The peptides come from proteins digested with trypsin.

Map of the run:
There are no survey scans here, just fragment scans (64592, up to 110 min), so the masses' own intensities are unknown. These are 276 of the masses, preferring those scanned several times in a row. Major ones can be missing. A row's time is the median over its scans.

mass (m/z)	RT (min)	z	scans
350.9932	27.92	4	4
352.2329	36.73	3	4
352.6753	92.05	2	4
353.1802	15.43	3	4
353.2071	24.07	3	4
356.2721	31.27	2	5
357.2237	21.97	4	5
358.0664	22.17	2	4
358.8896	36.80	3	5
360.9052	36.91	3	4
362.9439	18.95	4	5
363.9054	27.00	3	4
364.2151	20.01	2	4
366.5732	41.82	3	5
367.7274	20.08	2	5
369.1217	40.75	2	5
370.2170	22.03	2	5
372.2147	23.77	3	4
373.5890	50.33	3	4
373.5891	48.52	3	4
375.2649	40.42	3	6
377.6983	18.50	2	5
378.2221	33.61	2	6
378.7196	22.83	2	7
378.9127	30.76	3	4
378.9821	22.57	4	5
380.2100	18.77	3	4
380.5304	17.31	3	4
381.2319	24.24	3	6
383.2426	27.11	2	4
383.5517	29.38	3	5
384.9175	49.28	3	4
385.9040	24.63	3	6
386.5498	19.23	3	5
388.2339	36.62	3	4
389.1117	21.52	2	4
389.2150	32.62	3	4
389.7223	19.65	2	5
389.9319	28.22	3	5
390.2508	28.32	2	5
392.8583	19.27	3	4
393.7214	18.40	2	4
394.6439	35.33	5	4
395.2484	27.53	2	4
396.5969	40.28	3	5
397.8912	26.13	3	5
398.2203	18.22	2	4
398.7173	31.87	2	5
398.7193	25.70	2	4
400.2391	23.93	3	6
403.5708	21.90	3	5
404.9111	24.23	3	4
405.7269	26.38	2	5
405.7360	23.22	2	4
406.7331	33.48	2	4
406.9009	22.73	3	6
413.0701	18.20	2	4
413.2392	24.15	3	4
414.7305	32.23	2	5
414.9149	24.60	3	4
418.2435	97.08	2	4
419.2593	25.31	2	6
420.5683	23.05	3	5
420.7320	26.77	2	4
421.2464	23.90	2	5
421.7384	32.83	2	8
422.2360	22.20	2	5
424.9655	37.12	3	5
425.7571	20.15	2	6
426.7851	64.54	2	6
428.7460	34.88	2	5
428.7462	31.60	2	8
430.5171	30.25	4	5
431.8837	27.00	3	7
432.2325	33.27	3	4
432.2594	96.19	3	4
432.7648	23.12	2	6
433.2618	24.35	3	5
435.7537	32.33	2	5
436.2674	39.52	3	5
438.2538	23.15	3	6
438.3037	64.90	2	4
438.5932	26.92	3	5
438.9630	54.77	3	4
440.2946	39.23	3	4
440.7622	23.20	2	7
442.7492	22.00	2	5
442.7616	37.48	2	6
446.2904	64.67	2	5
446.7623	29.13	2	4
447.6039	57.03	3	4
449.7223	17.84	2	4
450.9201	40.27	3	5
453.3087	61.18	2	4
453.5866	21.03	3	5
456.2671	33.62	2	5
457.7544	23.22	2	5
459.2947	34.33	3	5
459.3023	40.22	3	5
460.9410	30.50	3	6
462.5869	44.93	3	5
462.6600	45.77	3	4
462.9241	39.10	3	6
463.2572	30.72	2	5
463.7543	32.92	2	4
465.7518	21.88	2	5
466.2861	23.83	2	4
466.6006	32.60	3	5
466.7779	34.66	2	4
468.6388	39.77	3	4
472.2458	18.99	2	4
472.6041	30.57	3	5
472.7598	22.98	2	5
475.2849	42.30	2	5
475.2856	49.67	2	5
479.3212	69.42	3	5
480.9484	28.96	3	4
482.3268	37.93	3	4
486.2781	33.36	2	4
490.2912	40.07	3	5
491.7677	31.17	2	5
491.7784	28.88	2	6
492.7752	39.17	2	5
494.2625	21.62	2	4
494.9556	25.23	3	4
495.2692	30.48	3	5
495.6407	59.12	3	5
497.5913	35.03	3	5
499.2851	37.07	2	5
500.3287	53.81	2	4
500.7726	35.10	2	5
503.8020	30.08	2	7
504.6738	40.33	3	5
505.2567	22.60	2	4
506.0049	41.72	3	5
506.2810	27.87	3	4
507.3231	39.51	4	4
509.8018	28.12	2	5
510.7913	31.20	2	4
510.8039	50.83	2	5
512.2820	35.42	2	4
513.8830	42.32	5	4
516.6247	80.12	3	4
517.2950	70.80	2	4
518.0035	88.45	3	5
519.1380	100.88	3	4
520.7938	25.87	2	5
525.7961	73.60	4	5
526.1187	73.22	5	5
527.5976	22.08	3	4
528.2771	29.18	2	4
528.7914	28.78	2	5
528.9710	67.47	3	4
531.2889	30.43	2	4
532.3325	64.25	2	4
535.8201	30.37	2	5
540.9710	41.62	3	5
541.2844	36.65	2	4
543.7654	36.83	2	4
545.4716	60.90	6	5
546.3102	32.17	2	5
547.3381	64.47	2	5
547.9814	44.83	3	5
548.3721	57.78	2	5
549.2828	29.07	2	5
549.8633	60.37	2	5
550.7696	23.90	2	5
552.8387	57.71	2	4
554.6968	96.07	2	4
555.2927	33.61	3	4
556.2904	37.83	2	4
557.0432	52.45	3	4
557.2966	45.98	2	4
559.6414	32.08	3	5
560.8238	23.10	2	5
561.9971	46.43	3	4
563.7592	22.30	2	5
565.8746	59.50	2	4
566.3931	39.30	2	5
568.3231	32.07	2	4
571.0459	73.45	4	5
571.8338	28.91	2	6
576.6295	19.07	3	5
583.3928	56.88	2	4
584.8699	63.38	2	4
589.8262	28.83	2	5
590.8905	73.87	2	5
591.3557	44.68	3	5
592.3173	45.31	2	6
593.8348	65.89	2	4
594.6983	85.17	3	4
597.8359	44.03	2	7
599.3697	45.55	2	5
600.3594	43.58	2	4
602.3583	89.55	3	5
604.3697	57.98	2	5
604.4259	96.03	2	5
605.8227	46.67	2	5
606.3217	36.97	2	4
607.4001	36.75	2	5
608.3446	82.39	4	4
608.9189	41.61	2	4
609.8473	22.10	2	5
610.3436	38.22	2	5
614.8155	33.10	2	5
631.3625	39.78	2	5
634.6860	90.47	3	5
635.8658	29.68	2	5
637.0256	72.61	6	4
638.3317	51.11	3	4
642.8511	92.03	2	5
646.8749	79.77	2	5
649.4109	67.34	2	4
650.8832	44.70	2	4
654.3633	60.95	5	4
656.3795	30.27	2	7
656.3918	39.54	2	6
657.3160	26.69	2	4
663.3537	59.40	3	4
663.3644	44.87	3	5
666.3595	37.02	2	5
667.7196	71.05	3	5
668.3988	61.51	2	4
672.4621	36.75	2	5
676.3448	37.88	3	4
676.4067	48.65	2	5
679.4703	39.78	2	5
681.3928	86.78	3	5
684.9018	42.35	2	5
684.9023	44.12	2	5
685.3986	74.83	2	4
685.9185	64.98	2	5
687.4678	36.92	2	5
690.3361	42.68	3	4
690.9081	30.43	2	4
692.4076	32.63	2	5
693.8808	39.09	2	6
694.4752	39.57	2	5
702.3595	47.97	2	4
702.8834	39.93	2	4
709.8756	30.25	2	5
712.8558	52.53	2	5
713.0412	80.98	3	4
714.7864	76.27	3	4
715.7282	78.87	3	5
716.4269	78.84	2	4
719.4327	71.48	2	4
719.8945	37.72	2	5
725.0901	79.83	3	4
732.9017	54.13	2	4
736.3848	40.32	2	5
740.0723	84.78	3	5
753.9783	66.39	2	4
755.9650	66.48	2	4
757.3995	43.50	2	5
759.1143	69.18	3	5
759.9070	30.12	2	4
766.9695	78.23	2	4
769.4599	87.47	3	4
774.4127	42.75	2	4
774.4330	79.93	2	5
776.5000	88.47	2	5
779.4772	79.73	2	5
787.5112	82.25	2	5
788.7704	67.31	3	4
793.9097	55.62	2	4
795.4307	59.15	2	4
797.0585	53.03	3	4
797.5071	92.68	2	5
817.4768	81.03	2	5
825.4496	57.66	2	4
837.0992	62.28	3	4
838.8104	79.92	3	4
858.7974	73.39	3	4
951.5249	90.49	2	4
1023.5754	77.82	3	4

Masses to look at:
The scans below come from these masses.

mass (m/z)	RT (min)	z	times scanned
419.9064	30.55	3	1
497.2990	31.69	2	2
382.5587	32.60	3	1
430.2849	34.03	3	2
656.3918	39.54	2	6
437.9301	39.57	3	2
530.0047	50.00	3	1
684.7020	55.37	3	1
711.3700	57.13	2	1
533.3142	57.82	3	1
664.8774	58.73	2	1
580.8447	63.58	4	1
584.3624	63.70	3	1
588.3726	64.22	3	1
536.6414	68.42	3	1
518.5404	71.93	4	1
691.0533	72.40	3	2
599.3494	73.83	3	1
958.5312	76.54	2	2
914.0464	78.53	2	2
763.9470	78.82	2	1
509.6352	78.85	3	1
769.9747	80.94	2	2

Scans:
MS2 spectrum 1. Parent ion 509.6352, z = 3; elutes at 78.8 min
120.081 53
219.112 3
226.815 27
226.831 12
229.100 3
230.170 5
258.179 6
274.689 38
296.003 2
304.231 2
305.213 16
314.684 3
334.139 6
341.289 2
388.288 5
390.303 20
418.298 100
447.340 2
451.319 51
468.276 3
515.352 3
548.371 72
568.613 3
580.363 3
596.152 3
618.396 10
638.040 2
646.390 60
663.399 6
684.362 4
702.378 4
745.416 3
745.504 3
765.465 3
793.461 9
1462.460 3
Proposed peptide: [+304.2071]-IPMFADPK[+304.2071]
Certainty: confident, 99%
Peak identities: 120.081: imm. F | 219.112: int FA | 229.100: int PM | 274.689: y2^2+ | 305.213: cleaved tag | 334.139: int FAD | 390.303: a1 | 418.298: b1 | 451.319: y1 | 515.352: b2 | 548.371: y2 | 618.396: a3 | 646.390: b3 | 663.399: y3 | 765.465: a4 | 793.461: b4

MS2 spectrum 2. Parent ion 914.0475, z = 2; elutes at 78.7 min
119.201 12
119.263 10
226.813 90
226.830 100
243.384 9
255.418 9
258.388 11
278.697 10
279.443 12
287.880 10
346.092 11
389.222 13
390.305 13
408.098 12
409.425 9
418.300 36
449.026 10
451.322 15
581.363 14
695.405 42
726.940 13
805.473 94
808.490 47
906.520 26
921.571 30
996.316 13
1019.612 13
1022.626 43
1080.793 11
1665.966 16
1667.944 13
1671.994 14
Proposed peptide: [+304.2071]-IYNILTPEQK[+304.2071]
Certainty: confident, 99%
Peak identities: 390.305: a1 | 418.300: b1 | 451.322: y1 | 581.363: b2 | 695.405: b3 | 805.473: y4 | 808.490: b4 | 906.520: y5 | 921.571: b5 | 1019.612: y6 | 1022.626: b6

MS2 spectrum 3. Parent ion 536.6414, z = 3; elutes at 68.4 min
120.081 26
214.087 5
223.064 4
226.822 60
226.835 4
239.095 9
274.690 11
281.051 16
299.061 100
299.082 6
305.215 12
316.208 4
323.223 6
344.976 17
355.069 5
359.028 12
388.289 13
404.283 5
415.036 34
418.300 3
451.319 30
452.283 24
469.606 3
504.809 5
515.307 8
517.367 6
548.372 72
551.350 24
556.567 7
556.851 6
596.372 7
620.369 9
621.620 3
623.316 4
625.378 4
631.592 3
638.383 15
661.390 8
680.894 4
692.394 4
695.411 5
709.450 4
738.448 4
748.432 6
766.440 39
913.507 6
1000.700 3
Proposed peptide: [+304.2071]-FVSQFM[+15.9949]PK[+304.2071]
Certainty: confident, 99%
Peak identities: 120.081: imm. F | 274.690: y2^2+ | 305.215: cleaved tag | 451.319: y1 | 452.283: b1 | 515.307: p-CH4SO^3+ | 548.372: y2 | 551.350: b2 | 620.369: b3-H2O | 638.383: b3 | 695.411: y3 | 738.448: a4 | 748.432: b4-H2O | 766.440: b4 | 913.507: b5

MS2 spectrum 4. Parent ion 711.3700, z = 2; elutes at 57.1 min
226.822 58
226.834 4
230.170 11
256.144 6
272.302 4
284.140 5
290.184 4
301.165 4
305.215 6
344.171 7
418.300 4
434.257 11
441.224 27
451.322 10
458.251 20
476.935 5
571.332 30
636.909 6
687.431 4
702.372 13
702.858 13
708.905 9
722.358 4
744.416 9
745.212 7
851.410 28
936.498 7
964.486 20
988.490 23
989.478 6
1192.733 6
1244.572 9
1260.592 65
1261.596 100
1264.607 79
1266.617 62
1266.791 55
Proposed peptide: [+304.2071]-ESNSELPWR
Certainty: leaning, 70%
Peak identities: 305.215: cleaved tag | 344.171: y2-NH3 | 434.257: b1 | 441.224: y3-NH3 | 458.251: y3 | 571.332: y4 | 702.372: p-H2O^2+ | 702.858: p-NH3^2+ | 722.358: b4 | 851.410: b5 | 936.498: a6 | 964.486: b6 | 988.490: y8

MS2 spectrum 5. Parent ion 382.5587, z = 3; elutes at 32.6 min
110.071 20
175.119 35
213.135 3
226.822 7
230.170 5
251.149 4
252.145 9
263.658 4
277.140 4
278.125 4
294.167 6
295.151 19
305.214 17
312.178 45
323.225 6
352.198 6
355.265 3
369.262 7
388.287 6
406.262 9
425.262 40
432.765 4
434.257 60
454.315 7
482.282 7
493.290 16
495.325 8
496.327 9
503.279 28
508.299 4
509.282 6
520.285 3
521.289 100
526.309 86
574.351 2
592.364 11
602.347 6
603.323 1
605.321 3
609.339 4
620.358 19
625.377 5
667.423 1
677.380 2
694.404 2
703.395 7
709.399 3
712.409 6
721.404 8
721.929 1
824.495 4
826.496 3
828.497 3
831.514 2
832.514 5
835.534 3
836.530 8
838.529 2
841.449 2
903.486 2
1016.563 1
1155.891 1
Proposed peptide: [+304.2071]-ESVTIHR
Certainty: confident, 99%
Peak identities: 110.071: imm. H | 175.119: y1 | 213.135: y3^2+ | 251.149: int IH | 263.658: y4^2+ | 294.167: y2-H2O | 295.151: y2-NH3 | 305.214: cleaved tag | 312.178: y2 | 352.198: int TIH | 406.262: a1 | 425.262: y3 | 434.257: b1 | 493.290: a2 | 503.279: b2-H2O | 508.299: y4-H2O | 509.282: y4-NH3 | 521.289: b2 | 526.309: y4 | 592.364: a3 | 602.347: b3-H2O | 620.358: b3 | 625.377: y5 | 694.404: y6-H2O | 703.395: b4-H2O | 712.409: y6 | 721.404: b4

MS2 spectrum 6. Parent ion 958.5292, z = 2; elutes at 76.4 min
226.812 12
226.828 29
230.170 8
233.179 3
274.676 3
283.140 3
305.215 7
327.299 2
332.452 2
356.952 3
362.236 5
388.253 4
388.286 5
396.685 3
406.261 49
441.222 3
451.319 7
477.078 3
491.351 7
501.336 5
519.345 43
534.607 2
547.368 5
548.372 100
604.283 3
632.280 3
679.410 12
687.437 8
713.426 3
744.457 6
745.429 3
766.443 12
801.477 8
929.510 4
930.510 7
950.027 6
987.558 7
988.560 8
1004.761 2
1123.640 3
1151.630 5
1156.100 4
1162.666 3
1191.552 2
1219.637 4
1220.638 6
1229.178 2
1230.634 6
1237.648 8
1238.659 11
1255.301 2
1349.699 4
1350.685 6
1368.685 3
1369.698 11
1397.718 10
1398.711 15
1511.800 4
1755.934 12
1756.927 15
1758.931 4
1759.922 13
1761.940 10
Proposed peptide: [+304.2071]-TLPAGGWYSMPK[+304.2071]
Certainty: confident, 99%
Peak identities: 283.140: int PAGG | 305.215: cleaved tag | 406.261: b1 | 451.319: y1 | 491.351: a2 | 501.336: b2-H2O | 519.345: b2 | 548.372: y2 | 632.280: int PAGGWY | 679.410: y3 | 687.437: b4 | 744.457: b5 | 766.443: y4 | 801.477: b6 | 929.510: y5 | 950.027: p-NH3^2+ | 987.558: b7 | 988.560: b7 iso1 | 1219.637: b9-H2O | 1237.648: b9 | 1238.659: b9 iso1 | 1350.685: b10-H2O | 1368.685: b10 | 1397.718: y10 | 1398.711: y10 iso1

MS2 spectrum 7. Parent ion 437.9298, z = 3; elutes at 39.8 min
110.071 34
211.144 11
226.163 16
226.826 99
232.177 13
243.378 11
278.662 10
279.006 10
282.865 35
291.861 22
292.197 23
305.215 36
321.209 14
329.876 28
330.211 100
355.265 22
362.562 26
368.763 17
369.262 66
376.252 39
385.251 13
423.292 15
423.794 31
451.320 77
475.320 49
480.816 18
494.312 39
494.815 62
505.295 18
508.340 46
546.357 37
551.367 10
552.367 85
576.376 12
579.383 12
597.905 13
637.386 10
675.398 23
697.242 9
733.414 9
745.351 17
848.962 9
Proposed peptide: [+304.2071]-AVAEEGK[+304.2071]
Certainty: confident, 98%
Peak identities: 226.163: y1^2+ | 305.215: cleaved tag | 376.252: b1 | 451.320: y1 | 475.320: b2 | 508.340: y2 | 546.357: b3 | 637.386: y3 | 675.398: b4

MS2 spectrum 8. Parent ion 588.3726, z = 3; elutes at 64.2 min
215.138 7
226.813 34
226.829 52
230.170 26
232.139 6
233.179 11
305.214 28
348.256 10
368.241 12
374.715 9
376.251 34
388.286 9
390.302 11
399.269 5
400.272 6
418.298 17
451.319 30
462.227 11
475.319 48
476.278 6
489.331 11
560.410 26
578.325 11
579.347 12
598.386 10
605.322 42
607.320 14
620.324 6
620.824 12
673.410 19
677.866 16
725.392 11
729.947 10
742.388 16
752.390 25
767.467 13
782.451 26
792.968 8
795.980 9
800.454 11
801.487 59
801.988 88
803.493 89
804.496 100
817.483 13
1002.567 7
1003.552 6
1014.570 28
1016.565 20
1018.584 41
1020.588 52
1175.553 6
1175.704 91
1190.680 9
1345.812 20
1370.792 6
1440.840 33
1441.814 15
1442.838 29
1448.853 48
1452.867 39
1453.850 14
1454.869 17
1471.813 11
Proposed peptide: [+304.2071]-LGIPLTEQK[+304.2071]R
Certainty: doubtful, 35%
Peak identities: 305.214: cleaved tag | 368.241: y3^2+ | 390.302: a1 | 418.298: b1 | 475.319: b2 | 560.410: a3 | 579.347: y7-H2O^2+ | 673.410: y9^2+ | 1175.704: y7 | 1345.812: y9

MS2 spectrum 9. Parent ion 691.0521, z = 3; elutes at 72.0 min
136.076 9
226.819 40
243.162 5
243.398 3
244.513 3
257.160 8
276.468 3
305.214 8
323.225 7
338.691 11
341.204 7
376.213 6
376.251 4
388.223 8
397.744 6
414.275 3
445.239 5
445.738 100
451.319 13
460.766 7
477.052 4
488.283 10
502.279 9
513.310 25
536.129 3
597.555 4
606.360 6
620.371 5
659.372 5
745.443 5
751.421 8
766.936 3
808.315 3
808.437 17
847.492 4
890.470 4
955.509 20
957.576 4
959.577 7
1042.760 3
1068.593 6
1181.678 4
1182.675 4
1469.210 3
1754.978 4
Proposed peptide: [+304.2071]-AHYVDIIFGPQTLHR
Certainty: confident, 99%
Peak identities: 136.076: imm. Y | 257.160: b2^2+ | 305.214: cleaved tag | 338.691: b3^2+ | 376.213: y6^2+ | 376.251: b1 | 388.223: b4^2+ | 445.738: b5^2+ | 502.279: b6^2+ | 513.310: b2 | 751.421: y6 | 808.437: y7 | 890.470: b5 | 955.509: y8 | 1068.593: y9 | 1181.678: y10 | 1182.675: y10 iso1

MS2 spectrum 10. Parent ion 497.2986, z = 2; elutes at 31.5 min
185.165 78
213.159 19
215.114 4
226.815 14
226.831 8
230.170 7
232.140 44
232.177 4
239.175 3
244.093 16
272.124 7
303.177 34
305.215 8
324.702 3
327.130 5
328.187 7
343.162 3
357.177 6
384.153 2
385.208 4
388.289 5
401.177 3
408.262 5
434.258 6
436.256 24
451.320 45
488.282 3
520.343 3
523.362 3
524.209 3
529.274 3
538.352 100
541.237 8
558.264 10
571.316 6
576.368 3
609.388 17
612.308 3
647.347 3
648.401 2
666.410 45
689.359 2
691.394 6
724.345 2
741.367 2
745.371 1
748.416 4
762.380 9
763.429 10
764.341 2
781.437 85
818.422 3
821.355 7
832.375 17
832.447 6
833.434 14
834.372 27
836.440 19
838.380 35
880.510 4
Proposed peptide: LVDGASK[+304.2071]
Certainty: confident, 99%
Peak identities: 185.165: a2 | 213.159: b2 | 244.093: int DGA | 272.124: int VDG | 305.215: cleaved tag | 324.702: y4-H2O^2+ | 328.187: b3 | 343.162: int VDGA | 385.208: b4 | 451.320: y1 | 520.343: y2-H2O | 538.352: y2 | 609.388: y3 | 648.401: y4-H2O | 666.410: y4 | 763.429: y5-H2O | 781.437: y5 | 880.510: y6

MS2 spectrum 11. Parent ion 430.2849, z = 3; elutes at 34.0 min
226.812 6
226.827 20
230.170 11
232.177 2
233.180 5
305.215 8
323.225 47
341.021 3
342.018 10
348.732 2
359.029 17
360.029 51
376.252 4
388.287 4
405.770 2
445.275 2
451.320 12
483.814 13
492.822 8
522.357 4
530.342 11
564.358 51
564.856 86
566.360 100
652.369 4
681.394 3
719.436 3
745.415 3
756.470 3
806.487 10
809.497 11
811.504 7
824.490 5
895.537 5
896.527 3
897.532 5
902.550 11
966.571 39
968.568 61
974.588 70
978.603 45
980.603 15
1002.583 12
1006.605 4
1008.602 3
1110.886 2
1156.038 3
Proposed peptide: unidentified

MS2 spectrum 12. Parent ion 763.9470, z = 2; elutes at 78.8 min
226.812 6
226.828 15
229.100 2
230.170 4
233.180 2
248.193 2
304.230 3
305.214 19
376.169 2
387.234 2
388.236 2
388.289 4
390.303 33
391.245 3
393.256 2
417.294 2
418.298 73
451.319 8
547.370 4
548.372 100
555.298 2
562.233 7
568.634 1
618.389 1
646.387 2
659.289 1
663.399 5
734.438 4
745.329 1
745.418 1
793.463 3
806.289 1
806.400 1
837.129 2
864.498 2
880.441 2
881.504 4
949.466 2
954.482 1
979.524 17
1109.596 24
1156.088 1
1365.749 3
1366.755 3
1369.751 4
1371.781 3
Same neutral mass as scan 1, in a different charge state and at about the same time. Recurring here: that scan's b1, b3, b4, y1, y2 and y3.
Proposed peptide: [+304.2071]-IPMFADPK[+304.2071]
Certainty: confident, 99%
Peak identities: 229.100: int PM | 305.214: cleaved tag | 376.169: int PMF | 390.303: a1 | 418.298: b1 | 451.319: y1 | 548.372: y2 | 555.298: y7^2+ | 562.233: int PMFAD | 646.387: b3 | 659.289: int PMFADP | 663.399: y3 | 734.438: y4 | 793.463: b4 | 864.498: b5 | 881.504: y5 | 979.524: b6 | 1109.596: y7

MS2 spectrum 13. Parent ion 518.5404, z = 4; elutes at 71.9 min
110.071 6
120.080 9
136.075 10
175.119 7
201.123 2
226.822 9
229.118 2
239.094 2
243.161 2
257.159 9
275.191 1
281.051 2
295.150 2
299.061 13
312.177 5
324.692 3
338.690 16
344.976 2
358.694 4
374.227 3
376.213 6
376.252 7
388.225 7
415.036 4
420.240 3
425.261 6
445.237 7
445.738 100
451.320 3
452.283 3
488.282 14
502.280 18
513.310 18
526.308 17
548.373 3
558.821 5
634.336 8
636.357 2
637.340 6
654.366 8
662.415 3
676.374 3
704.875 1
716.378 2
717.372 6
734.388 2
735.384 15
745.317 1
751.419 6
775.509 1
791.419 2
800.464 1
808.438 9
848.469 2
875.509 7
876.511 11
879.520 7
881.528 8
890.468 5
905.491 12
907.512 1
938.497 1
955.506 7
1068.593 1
The same neutral mass as scan 9, at another charge and at about the same time. The peaks in common include that scan's b5, b5^2+, b6^2+, y6, y6^2+, y7, y8 and y9.
Proposed peptide: [+304.2071]-AHYVDIIFGPQTLHR
Certainty: confident, 99%
Peak identities: 110.071: imm. H | 120.080: imm. F | 136.075: imm. Y | 175.119: y1 | 201.123: int DI-CO | 229.118: int DI | 257.159: b2^2+ | 295.150: y2-NH3 | 312.177: y2 | 338.690: b3^2+ | 376.213: y6^2+ | 376.252: b1 | 388.225: b4^2+ | 425.261: y3 | 445.738: b5^2+ | 502.280: b6^2+ | 513.310: b2 | 526.308: y4 | 558.821: b7^2+ | 636.357: y5-H2O | 637.340: y5-NH3 | 654.366: y5 | 676.374: b3 | 734.388: y6-NH3 | 751.419: y6 | 791.419: y7-NH3 | 808.438: y7 | 890.468: b5 | 955.506: y8 | 1068.593: y9

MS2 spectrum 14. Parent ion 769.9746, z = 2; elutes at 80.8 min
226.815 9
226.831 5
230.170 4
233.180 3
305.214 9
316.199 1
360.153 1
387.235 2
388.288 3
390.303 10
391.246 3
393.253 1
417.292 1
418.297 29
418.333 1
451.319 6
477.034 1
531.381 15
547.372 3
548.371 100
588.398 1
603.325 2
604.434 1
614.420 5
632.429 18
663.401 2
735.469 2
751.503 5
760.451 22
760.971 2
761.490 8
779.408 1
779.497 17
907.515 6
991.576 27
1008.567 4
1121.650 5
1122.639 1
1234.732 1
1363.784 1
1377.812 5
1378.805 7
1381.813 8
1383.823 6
Proposed peptide: [+304.2071]-ILTFPDPK[+304.2071]
Certainty: confident, 99%
Peak identities: 305.214: cleaved tag | 360.153: int FPD | 390.303: a1 | 418.297: b1 | 451.319: y1 | 531.381: b2 | 548.371: y2 | 604.434: a3 | 614.420: b3-H2O | 632.429: b3 | 663.401: y3 | 751.503: a4 | 760.451: y4 | 760.971: p-H2O^2+ | 761.490: b4-H2O | 779.497: b4 | 907.515: y5 | 991.576: b6 | 1008.567: y6 | 1121.650: y7

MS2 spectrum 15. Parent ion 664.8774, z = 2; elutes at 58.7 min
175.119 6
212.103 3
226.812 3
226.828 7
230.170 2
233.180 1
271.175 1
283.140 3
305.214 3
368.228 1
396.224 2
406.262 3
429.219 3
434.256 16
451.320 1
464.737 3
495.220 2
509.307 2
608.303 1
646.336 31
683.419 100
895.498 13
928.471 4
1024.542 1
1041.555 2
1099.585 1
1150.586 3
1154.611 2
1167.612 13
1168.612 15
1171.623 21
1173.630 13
Proposed peptide: [+304.2071]-EPDPNALLR
Certainty: confident, 99%
Peak identities: 175.119: y1 | 212.103: int PN | 271.175: y2-NH3 | 283.140: int PNA | 305.214: cleaved tag | 396.224: int PNAL | 406.262: a1 | 434.256: b1 | 495.220: int PDPNA | 509.307: int PNALL | 608.303: int PDPNAL | 646.336: b3 | 683.419: y6 | 895.498: y8 | 928.471: b6 | 1041.555: b7

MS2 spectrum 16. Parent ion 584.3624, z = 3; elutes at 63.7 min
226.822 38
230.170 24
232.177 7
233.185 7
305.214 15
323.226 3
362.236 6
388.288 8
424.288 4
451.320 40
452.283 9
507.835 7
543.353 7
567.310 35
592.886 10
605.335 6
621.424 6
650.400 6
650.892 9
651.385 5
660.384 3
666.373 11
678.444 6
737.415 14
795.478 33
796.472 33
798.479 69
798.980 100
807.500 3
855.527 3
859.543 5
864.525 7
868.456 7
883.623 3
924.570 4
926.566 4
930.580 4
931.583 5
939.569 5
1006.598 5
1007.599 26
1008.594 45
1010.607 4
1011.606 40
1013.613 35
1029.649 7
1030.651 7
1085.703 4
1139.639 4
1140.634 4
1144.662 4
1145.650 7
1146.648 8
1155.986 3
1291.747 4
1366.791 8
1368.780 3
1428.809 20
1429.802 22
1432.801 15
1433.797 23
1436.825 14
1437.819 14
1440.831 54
Proposed peptide: [+304.2071]-FDVAMK[+304.2071]K[+304.2071]
Certainty: confident, 99%
Peak identities: 305.214: cleaved tag | 424.288: a1 | 451.320: y1 | 452.283: b1 | 507.835: y3^2+ | 543.353: y4^2+ | 567.310: b2 | 592.886: y5^2+ | 650.400: y6^2+ | 666.373: b3 | 737.415: b4 | 868.456: b5 | 883.623: y2 | 1085.703: y4

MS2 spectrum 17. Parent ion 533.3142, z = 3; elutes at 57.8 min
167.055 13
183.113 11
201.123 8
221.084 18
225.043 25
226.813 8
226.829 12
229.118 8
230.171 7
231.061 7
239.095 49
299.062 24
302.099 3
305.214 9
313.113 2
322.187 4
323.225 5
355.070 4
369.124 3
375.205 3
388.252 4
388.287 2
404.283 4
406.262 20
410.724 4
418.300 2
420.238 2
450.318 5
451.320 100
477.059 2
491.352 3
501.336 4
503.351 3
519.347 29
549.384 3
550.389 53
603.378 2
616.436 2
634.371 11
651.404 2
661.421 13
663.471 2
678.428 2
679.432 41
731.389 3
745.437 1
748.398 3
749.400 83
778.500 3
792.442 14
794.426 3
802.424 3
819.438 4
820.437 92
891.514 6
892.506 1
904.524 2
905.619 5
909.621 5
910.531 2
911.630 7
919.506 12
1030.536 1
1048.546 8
Proposed peptide: [+304.2071]-TLN[+0.9840]DAVEVK[+304.2071]
Certainty: confident, 99%
Peak identities: 201.123: int LN[+0.9840]-CO | 229.118: int LN[+0.9840] | 231.061: int N[+0.9840]D | 302.099: int N[+0.9840]DA | 305.214: cleaved tag | 406.262: b1 | 451.320: y1 | 491.352: a2 | 501.336: b2-H2O | 519.347: b2 | 550.389: y2 | 634.371: b3 | 661.421: y3-H2O | 679.432: y3 | 731.389: b4-H2O | 749.400: b4 | 778.500: y4 | 792.442: a5 | 802.424: b5-H2O | 820.437: b5 | 891.514: a6 | 919.506: b6 | 1030.536: b7-H2O | 1048.546: b7

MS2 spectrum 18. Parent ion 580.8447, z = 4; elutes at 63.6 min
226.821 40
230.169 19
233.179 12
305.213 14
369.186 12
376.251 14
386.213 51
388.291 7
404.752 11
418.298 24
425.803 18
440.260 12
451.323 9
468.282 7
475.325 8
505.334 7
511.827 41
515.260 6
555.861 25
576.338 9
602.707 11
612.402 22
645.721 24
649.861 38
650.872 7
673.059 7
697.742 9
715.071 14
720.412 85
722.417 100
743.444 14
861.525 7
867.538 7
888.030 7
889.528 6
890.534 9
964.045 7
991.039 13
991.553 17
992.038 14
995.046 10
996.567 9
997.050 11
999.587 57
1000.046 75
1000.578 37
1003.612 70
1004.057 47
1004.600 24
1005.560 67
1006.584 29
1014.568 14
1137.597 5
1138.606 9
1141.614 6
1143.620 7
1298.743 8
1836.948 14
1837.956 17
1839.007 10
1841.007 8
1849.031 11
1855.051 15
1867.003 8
Proposed peptide: [+304.2071]-AVK[+304.2071]DFFGK[+304.2071]EPNR
Certainty: confident, 99%
Peak identities: 305.213: cleaved tag | 369.186: y3-NH3 | 376.251: b1 | 386.213: y3 | 511.827: b4^2+ | 515.260: y4 | 602.707: b8^3+ | 645.721: b9^3+ | 649.861: y8^2+

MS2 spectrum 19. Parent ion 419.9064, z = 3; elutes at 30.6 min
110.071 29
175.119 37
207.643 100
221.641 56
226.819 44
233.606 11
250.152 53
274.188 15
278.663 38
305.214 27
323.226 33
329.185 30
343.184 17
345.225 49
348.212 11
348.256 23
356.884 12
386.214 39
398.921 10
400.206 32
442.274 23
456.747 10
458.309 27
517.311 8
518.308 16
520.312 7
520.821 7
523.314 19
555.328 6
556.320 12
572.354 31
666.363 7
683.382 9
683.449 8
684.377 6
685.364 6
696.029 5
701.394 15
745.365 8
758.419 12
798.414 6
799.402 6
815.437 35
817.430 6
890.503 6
Proposed peptide: [+304.2071]-HGGENLAVR isolated at M+1
Certainty: fairly confident, 90%
Runners-up: [+304.2071]-HLM[+15.9949]PNAVR (doubtful, 5%)
Different peptides fit this precursor.
Peak identities (top candidate): 110.071: imm. H | 175.119: y1 | 221.641: b1^2+ | 250.152: b2^2+ | 274.188: y2 | 278.663: b3^2+ | 305.214: cleaved tag | 343.184: b4^2+ | 345.225: y3 | 400.206: b5^2+ | 442.274: b1 | 456.747: b6^2+ | 458.309: y4 | 555.328: y5-NH3 | 556.320: b3 | 572.354: y5 | 683.382: y6-H2O | 684.377: y6-NH3 | 685.364: b4 | 701.394: y6 | 758.419: y7 | 798.414: y8-NH3 | 799.402: b5 | 815.437: y8

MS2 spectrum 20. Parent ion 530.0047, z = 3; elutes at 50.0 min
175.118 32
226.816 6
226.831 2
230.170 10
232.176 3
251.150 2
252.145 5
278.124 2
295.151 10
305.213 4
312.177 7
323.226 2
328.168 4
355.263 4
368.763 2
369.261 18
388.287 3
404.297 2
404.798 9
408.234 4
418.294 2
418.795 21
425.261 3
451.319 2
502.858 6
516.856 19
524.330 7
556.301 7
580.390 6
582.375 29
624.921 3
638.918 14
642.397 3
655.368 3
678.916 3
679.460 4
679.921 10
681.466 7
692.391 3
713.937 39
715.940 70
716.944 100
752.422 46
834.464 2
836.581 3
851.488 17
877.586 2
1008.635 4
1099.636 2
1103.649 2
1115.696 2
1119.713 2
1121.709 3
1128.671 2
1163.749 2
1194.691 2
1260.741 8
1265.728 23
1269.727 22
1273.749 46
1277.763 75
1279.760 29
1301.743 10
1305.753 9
Proposed peptide: [+304.2071]-K[+304.2071]VPVMIHR
Certainty: confident, 99%
Peak identities: 175.118: y1 | 295.151: y2-NH3 | 305.213: cleaved tag | 312.177: y2 | 328.168: int PVM | 369.261: b1^2+ | 408.234: y3-NH3 | 418.795: b2^2+ | 425.261: y3 | 516.856: b4^2+ | 524.330: p-NH3^3+ | 556.301: y4 | 582.375: b5^2+ | 638.918: b6^2+ | 655.368: y5 | 752.422: y6 | 834.464: y7-NH3 | 836.581: b2 | 851.488: y7 | 1163.749: b5

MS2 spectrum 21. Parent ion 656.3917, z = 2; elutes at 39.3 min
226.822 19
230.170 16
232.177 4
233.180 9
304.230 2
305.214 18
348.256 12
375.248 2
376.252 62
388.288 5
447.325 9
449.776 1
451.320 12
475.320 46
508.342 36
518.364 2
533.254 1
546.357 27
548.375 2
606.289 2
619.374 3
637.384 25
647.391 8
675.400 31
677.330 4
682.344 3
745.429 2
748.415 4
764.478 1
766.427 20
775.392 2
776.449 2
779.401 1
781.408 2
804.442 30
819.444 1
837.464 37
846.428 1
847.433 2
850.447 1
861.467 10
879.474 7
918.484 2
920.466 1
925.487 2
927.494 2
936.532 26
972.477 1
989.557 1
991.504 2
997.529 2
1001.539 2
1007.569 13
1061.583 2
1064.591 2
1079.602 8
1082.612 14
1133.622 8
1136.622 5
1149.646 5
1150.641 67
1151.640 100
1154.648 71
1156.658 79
Same neutral mass as scan 7, at another charge and at about the same time. Recurring here: that scan's b1, b2, b3, b4, y1, y2 and y3.
Proposed peptide: [+304.2071]-AVAEEGK[+304.2071]
Certainty: confident, 99%
Peak identities: 305.214: cleaved tag | 348.256: a1 | 376.252: b1 | 447.325: a2 | 451.320: y1 | 475.320: b2 | 508.342: y2 | 518.364: a3 | 546.357: b3 | 619.374: y3-H2O | 637.384: y3 | 647.391: p-H2O^2+ | 675.400: b4 | 748.415: y4-H2O | 766.427: y4 | 776.449: a5 | 804.442: b5 | 837.464: y5 | 861.467: b6 | 936.532: y6

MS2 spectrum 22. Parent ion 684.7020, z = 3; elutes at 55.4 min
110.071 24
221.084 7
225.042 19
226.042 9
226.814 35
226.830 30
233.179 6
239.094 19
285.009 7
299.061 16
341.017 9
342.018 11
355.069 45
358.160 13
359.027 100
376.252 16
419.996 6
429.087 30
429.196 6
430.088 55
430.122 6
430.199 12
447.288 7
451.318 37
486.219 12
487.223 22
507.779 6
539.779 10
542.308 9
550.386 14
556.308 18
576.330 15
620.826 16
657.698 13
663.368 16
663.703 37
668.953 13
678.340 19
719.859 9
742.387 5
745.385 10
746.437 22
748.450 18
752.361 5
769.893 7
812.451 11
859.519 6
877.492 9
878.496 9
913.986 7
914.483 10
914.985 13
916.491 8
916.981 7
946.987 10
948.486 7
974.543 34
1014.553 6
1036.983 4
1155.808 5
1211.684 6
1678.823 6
Proposed peptide: [+304.2071]-AAELGLDHEDM[+15.9949]VK[+304.2071]
Certainty: confident, 99%
Peak identities: 110.071: imm. H | 376.252: b1 | 447.288: b2 | 451.318: y1 | 507.779: y6-CH4SO^2+ | 539.779: y6^2+ | 550.386: y2 | 556.308: b8^2+ | 576.330: b3 | 620.826: b9^2+ | 663.368: p-CH4SO^3+ | 663.703: p-CH4SO^3+ iso1 | 678.340: b10^2+ | 746.437: b5 | 748.450: y4-CH4SO | 812.451: y4 | 859.519: b6 | 877.492: y5-CH4SO | 878.496: y5-CH4SO iso1 | 974.543: b7 | 1014.553: y6-CH4SO

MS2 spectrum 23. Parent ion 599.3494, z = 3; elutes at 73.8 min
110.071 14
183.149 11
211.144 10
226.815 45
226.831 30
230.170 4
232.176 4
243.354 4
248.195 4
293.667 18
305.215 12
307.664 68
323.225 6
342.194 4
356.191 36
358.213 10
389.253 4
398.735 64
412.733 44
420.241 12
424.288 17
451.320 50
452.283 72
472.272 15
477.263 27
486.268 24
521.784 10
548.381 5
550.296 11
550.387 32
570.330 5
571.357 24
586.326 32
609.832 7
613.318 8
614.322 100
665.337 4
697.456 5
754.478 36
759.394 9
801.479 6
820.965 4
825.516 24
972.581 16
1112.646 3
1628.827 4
Proposed peptide: [+304.2071]-DGHPLFAGFVK[+304.2071]
Certainty: confident, 99%
Peak identities: 110.071: imm. H | 183.149: int PL-CO | 211.144: int PL | 305.215: cleaved tag | 307.664: b3^2+ | 356.191: b4^2+ | 358.213: int PLF | 412.733: b5^2+ | 420.241: b1 | 451.320: y1 | 477.263: b2 | 486.268: b6^2+ | 521.784: b7^2+ | 550.296: b8^2+ | 550.387: y2 | 586.326: a3 | 614.322: b3 | 697.456: y3 | 754.478: y4 | 825.516: y5 | 972.581: y6

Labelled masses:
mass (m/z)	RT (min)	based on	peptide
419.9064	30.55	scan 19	[+304.2071]-HGGENLAVR isolated at M+1
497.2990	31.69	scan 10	LVDGASK[+304.2071]
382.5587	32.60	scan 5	[+304.2071]-ESVTIHR
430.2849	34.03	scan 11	unknown
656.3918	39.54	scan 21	[+304.2071]-AVAEEGK[+304.2071]
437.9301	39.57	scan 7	[+304.2071]-AVAEEGK[+304.2071]
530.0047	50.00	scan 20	[+304.2071]-K[+304.2071]VPVMIHR
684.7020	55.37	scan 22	[+304.2071]-AAELGLDHEDM[+15.9949]VK[+304.2071]
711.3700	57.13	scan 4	[+304.2071]-ESNSELPWR (uncertain)
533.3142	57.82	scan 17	[+304.2071]-TLN[+0.9840]DAVEVK[+304.2071]
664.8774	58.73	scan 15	[+304.2071]-EPDPNALLR
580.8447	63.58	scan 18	[+304.2071]-AVK[+304.2071]DFFGK[+304.2071]EPNR
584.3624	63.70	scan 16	[+304.2071]-FDVAMK[+304.2071]K[+304.2071]
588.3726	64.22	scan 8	[+304.2071]-LGIPLTEQK[+304.2071]R (only a guess)
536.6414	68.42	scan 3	[+304.2071]-FVSQFM[+15.9949]PK[+304.2071]
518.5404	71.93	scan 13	[+304.2071]-AHYVDIIFGPQTLHR
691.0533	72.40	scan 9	[+304.2071]-AHYVDIIFGPQTLHR
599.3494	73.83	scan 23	[+304.2071]-DGHPLFAGFVK[+304.2071]
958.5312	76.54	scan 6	[+304.2071]-TLPAGGWYSMPK[+304.2071]
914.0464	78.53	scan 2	[+304.2071]-IYNILTPEQK[+304.2071]
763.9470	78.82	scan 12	[+304.2071]-IPMFADPK[+304.2071]
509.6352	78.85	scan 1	[+304.2071]-IPMFADPK[+304.2071]
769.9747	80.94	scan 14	[+304.2071]-ILTFPDPK[+304.2071]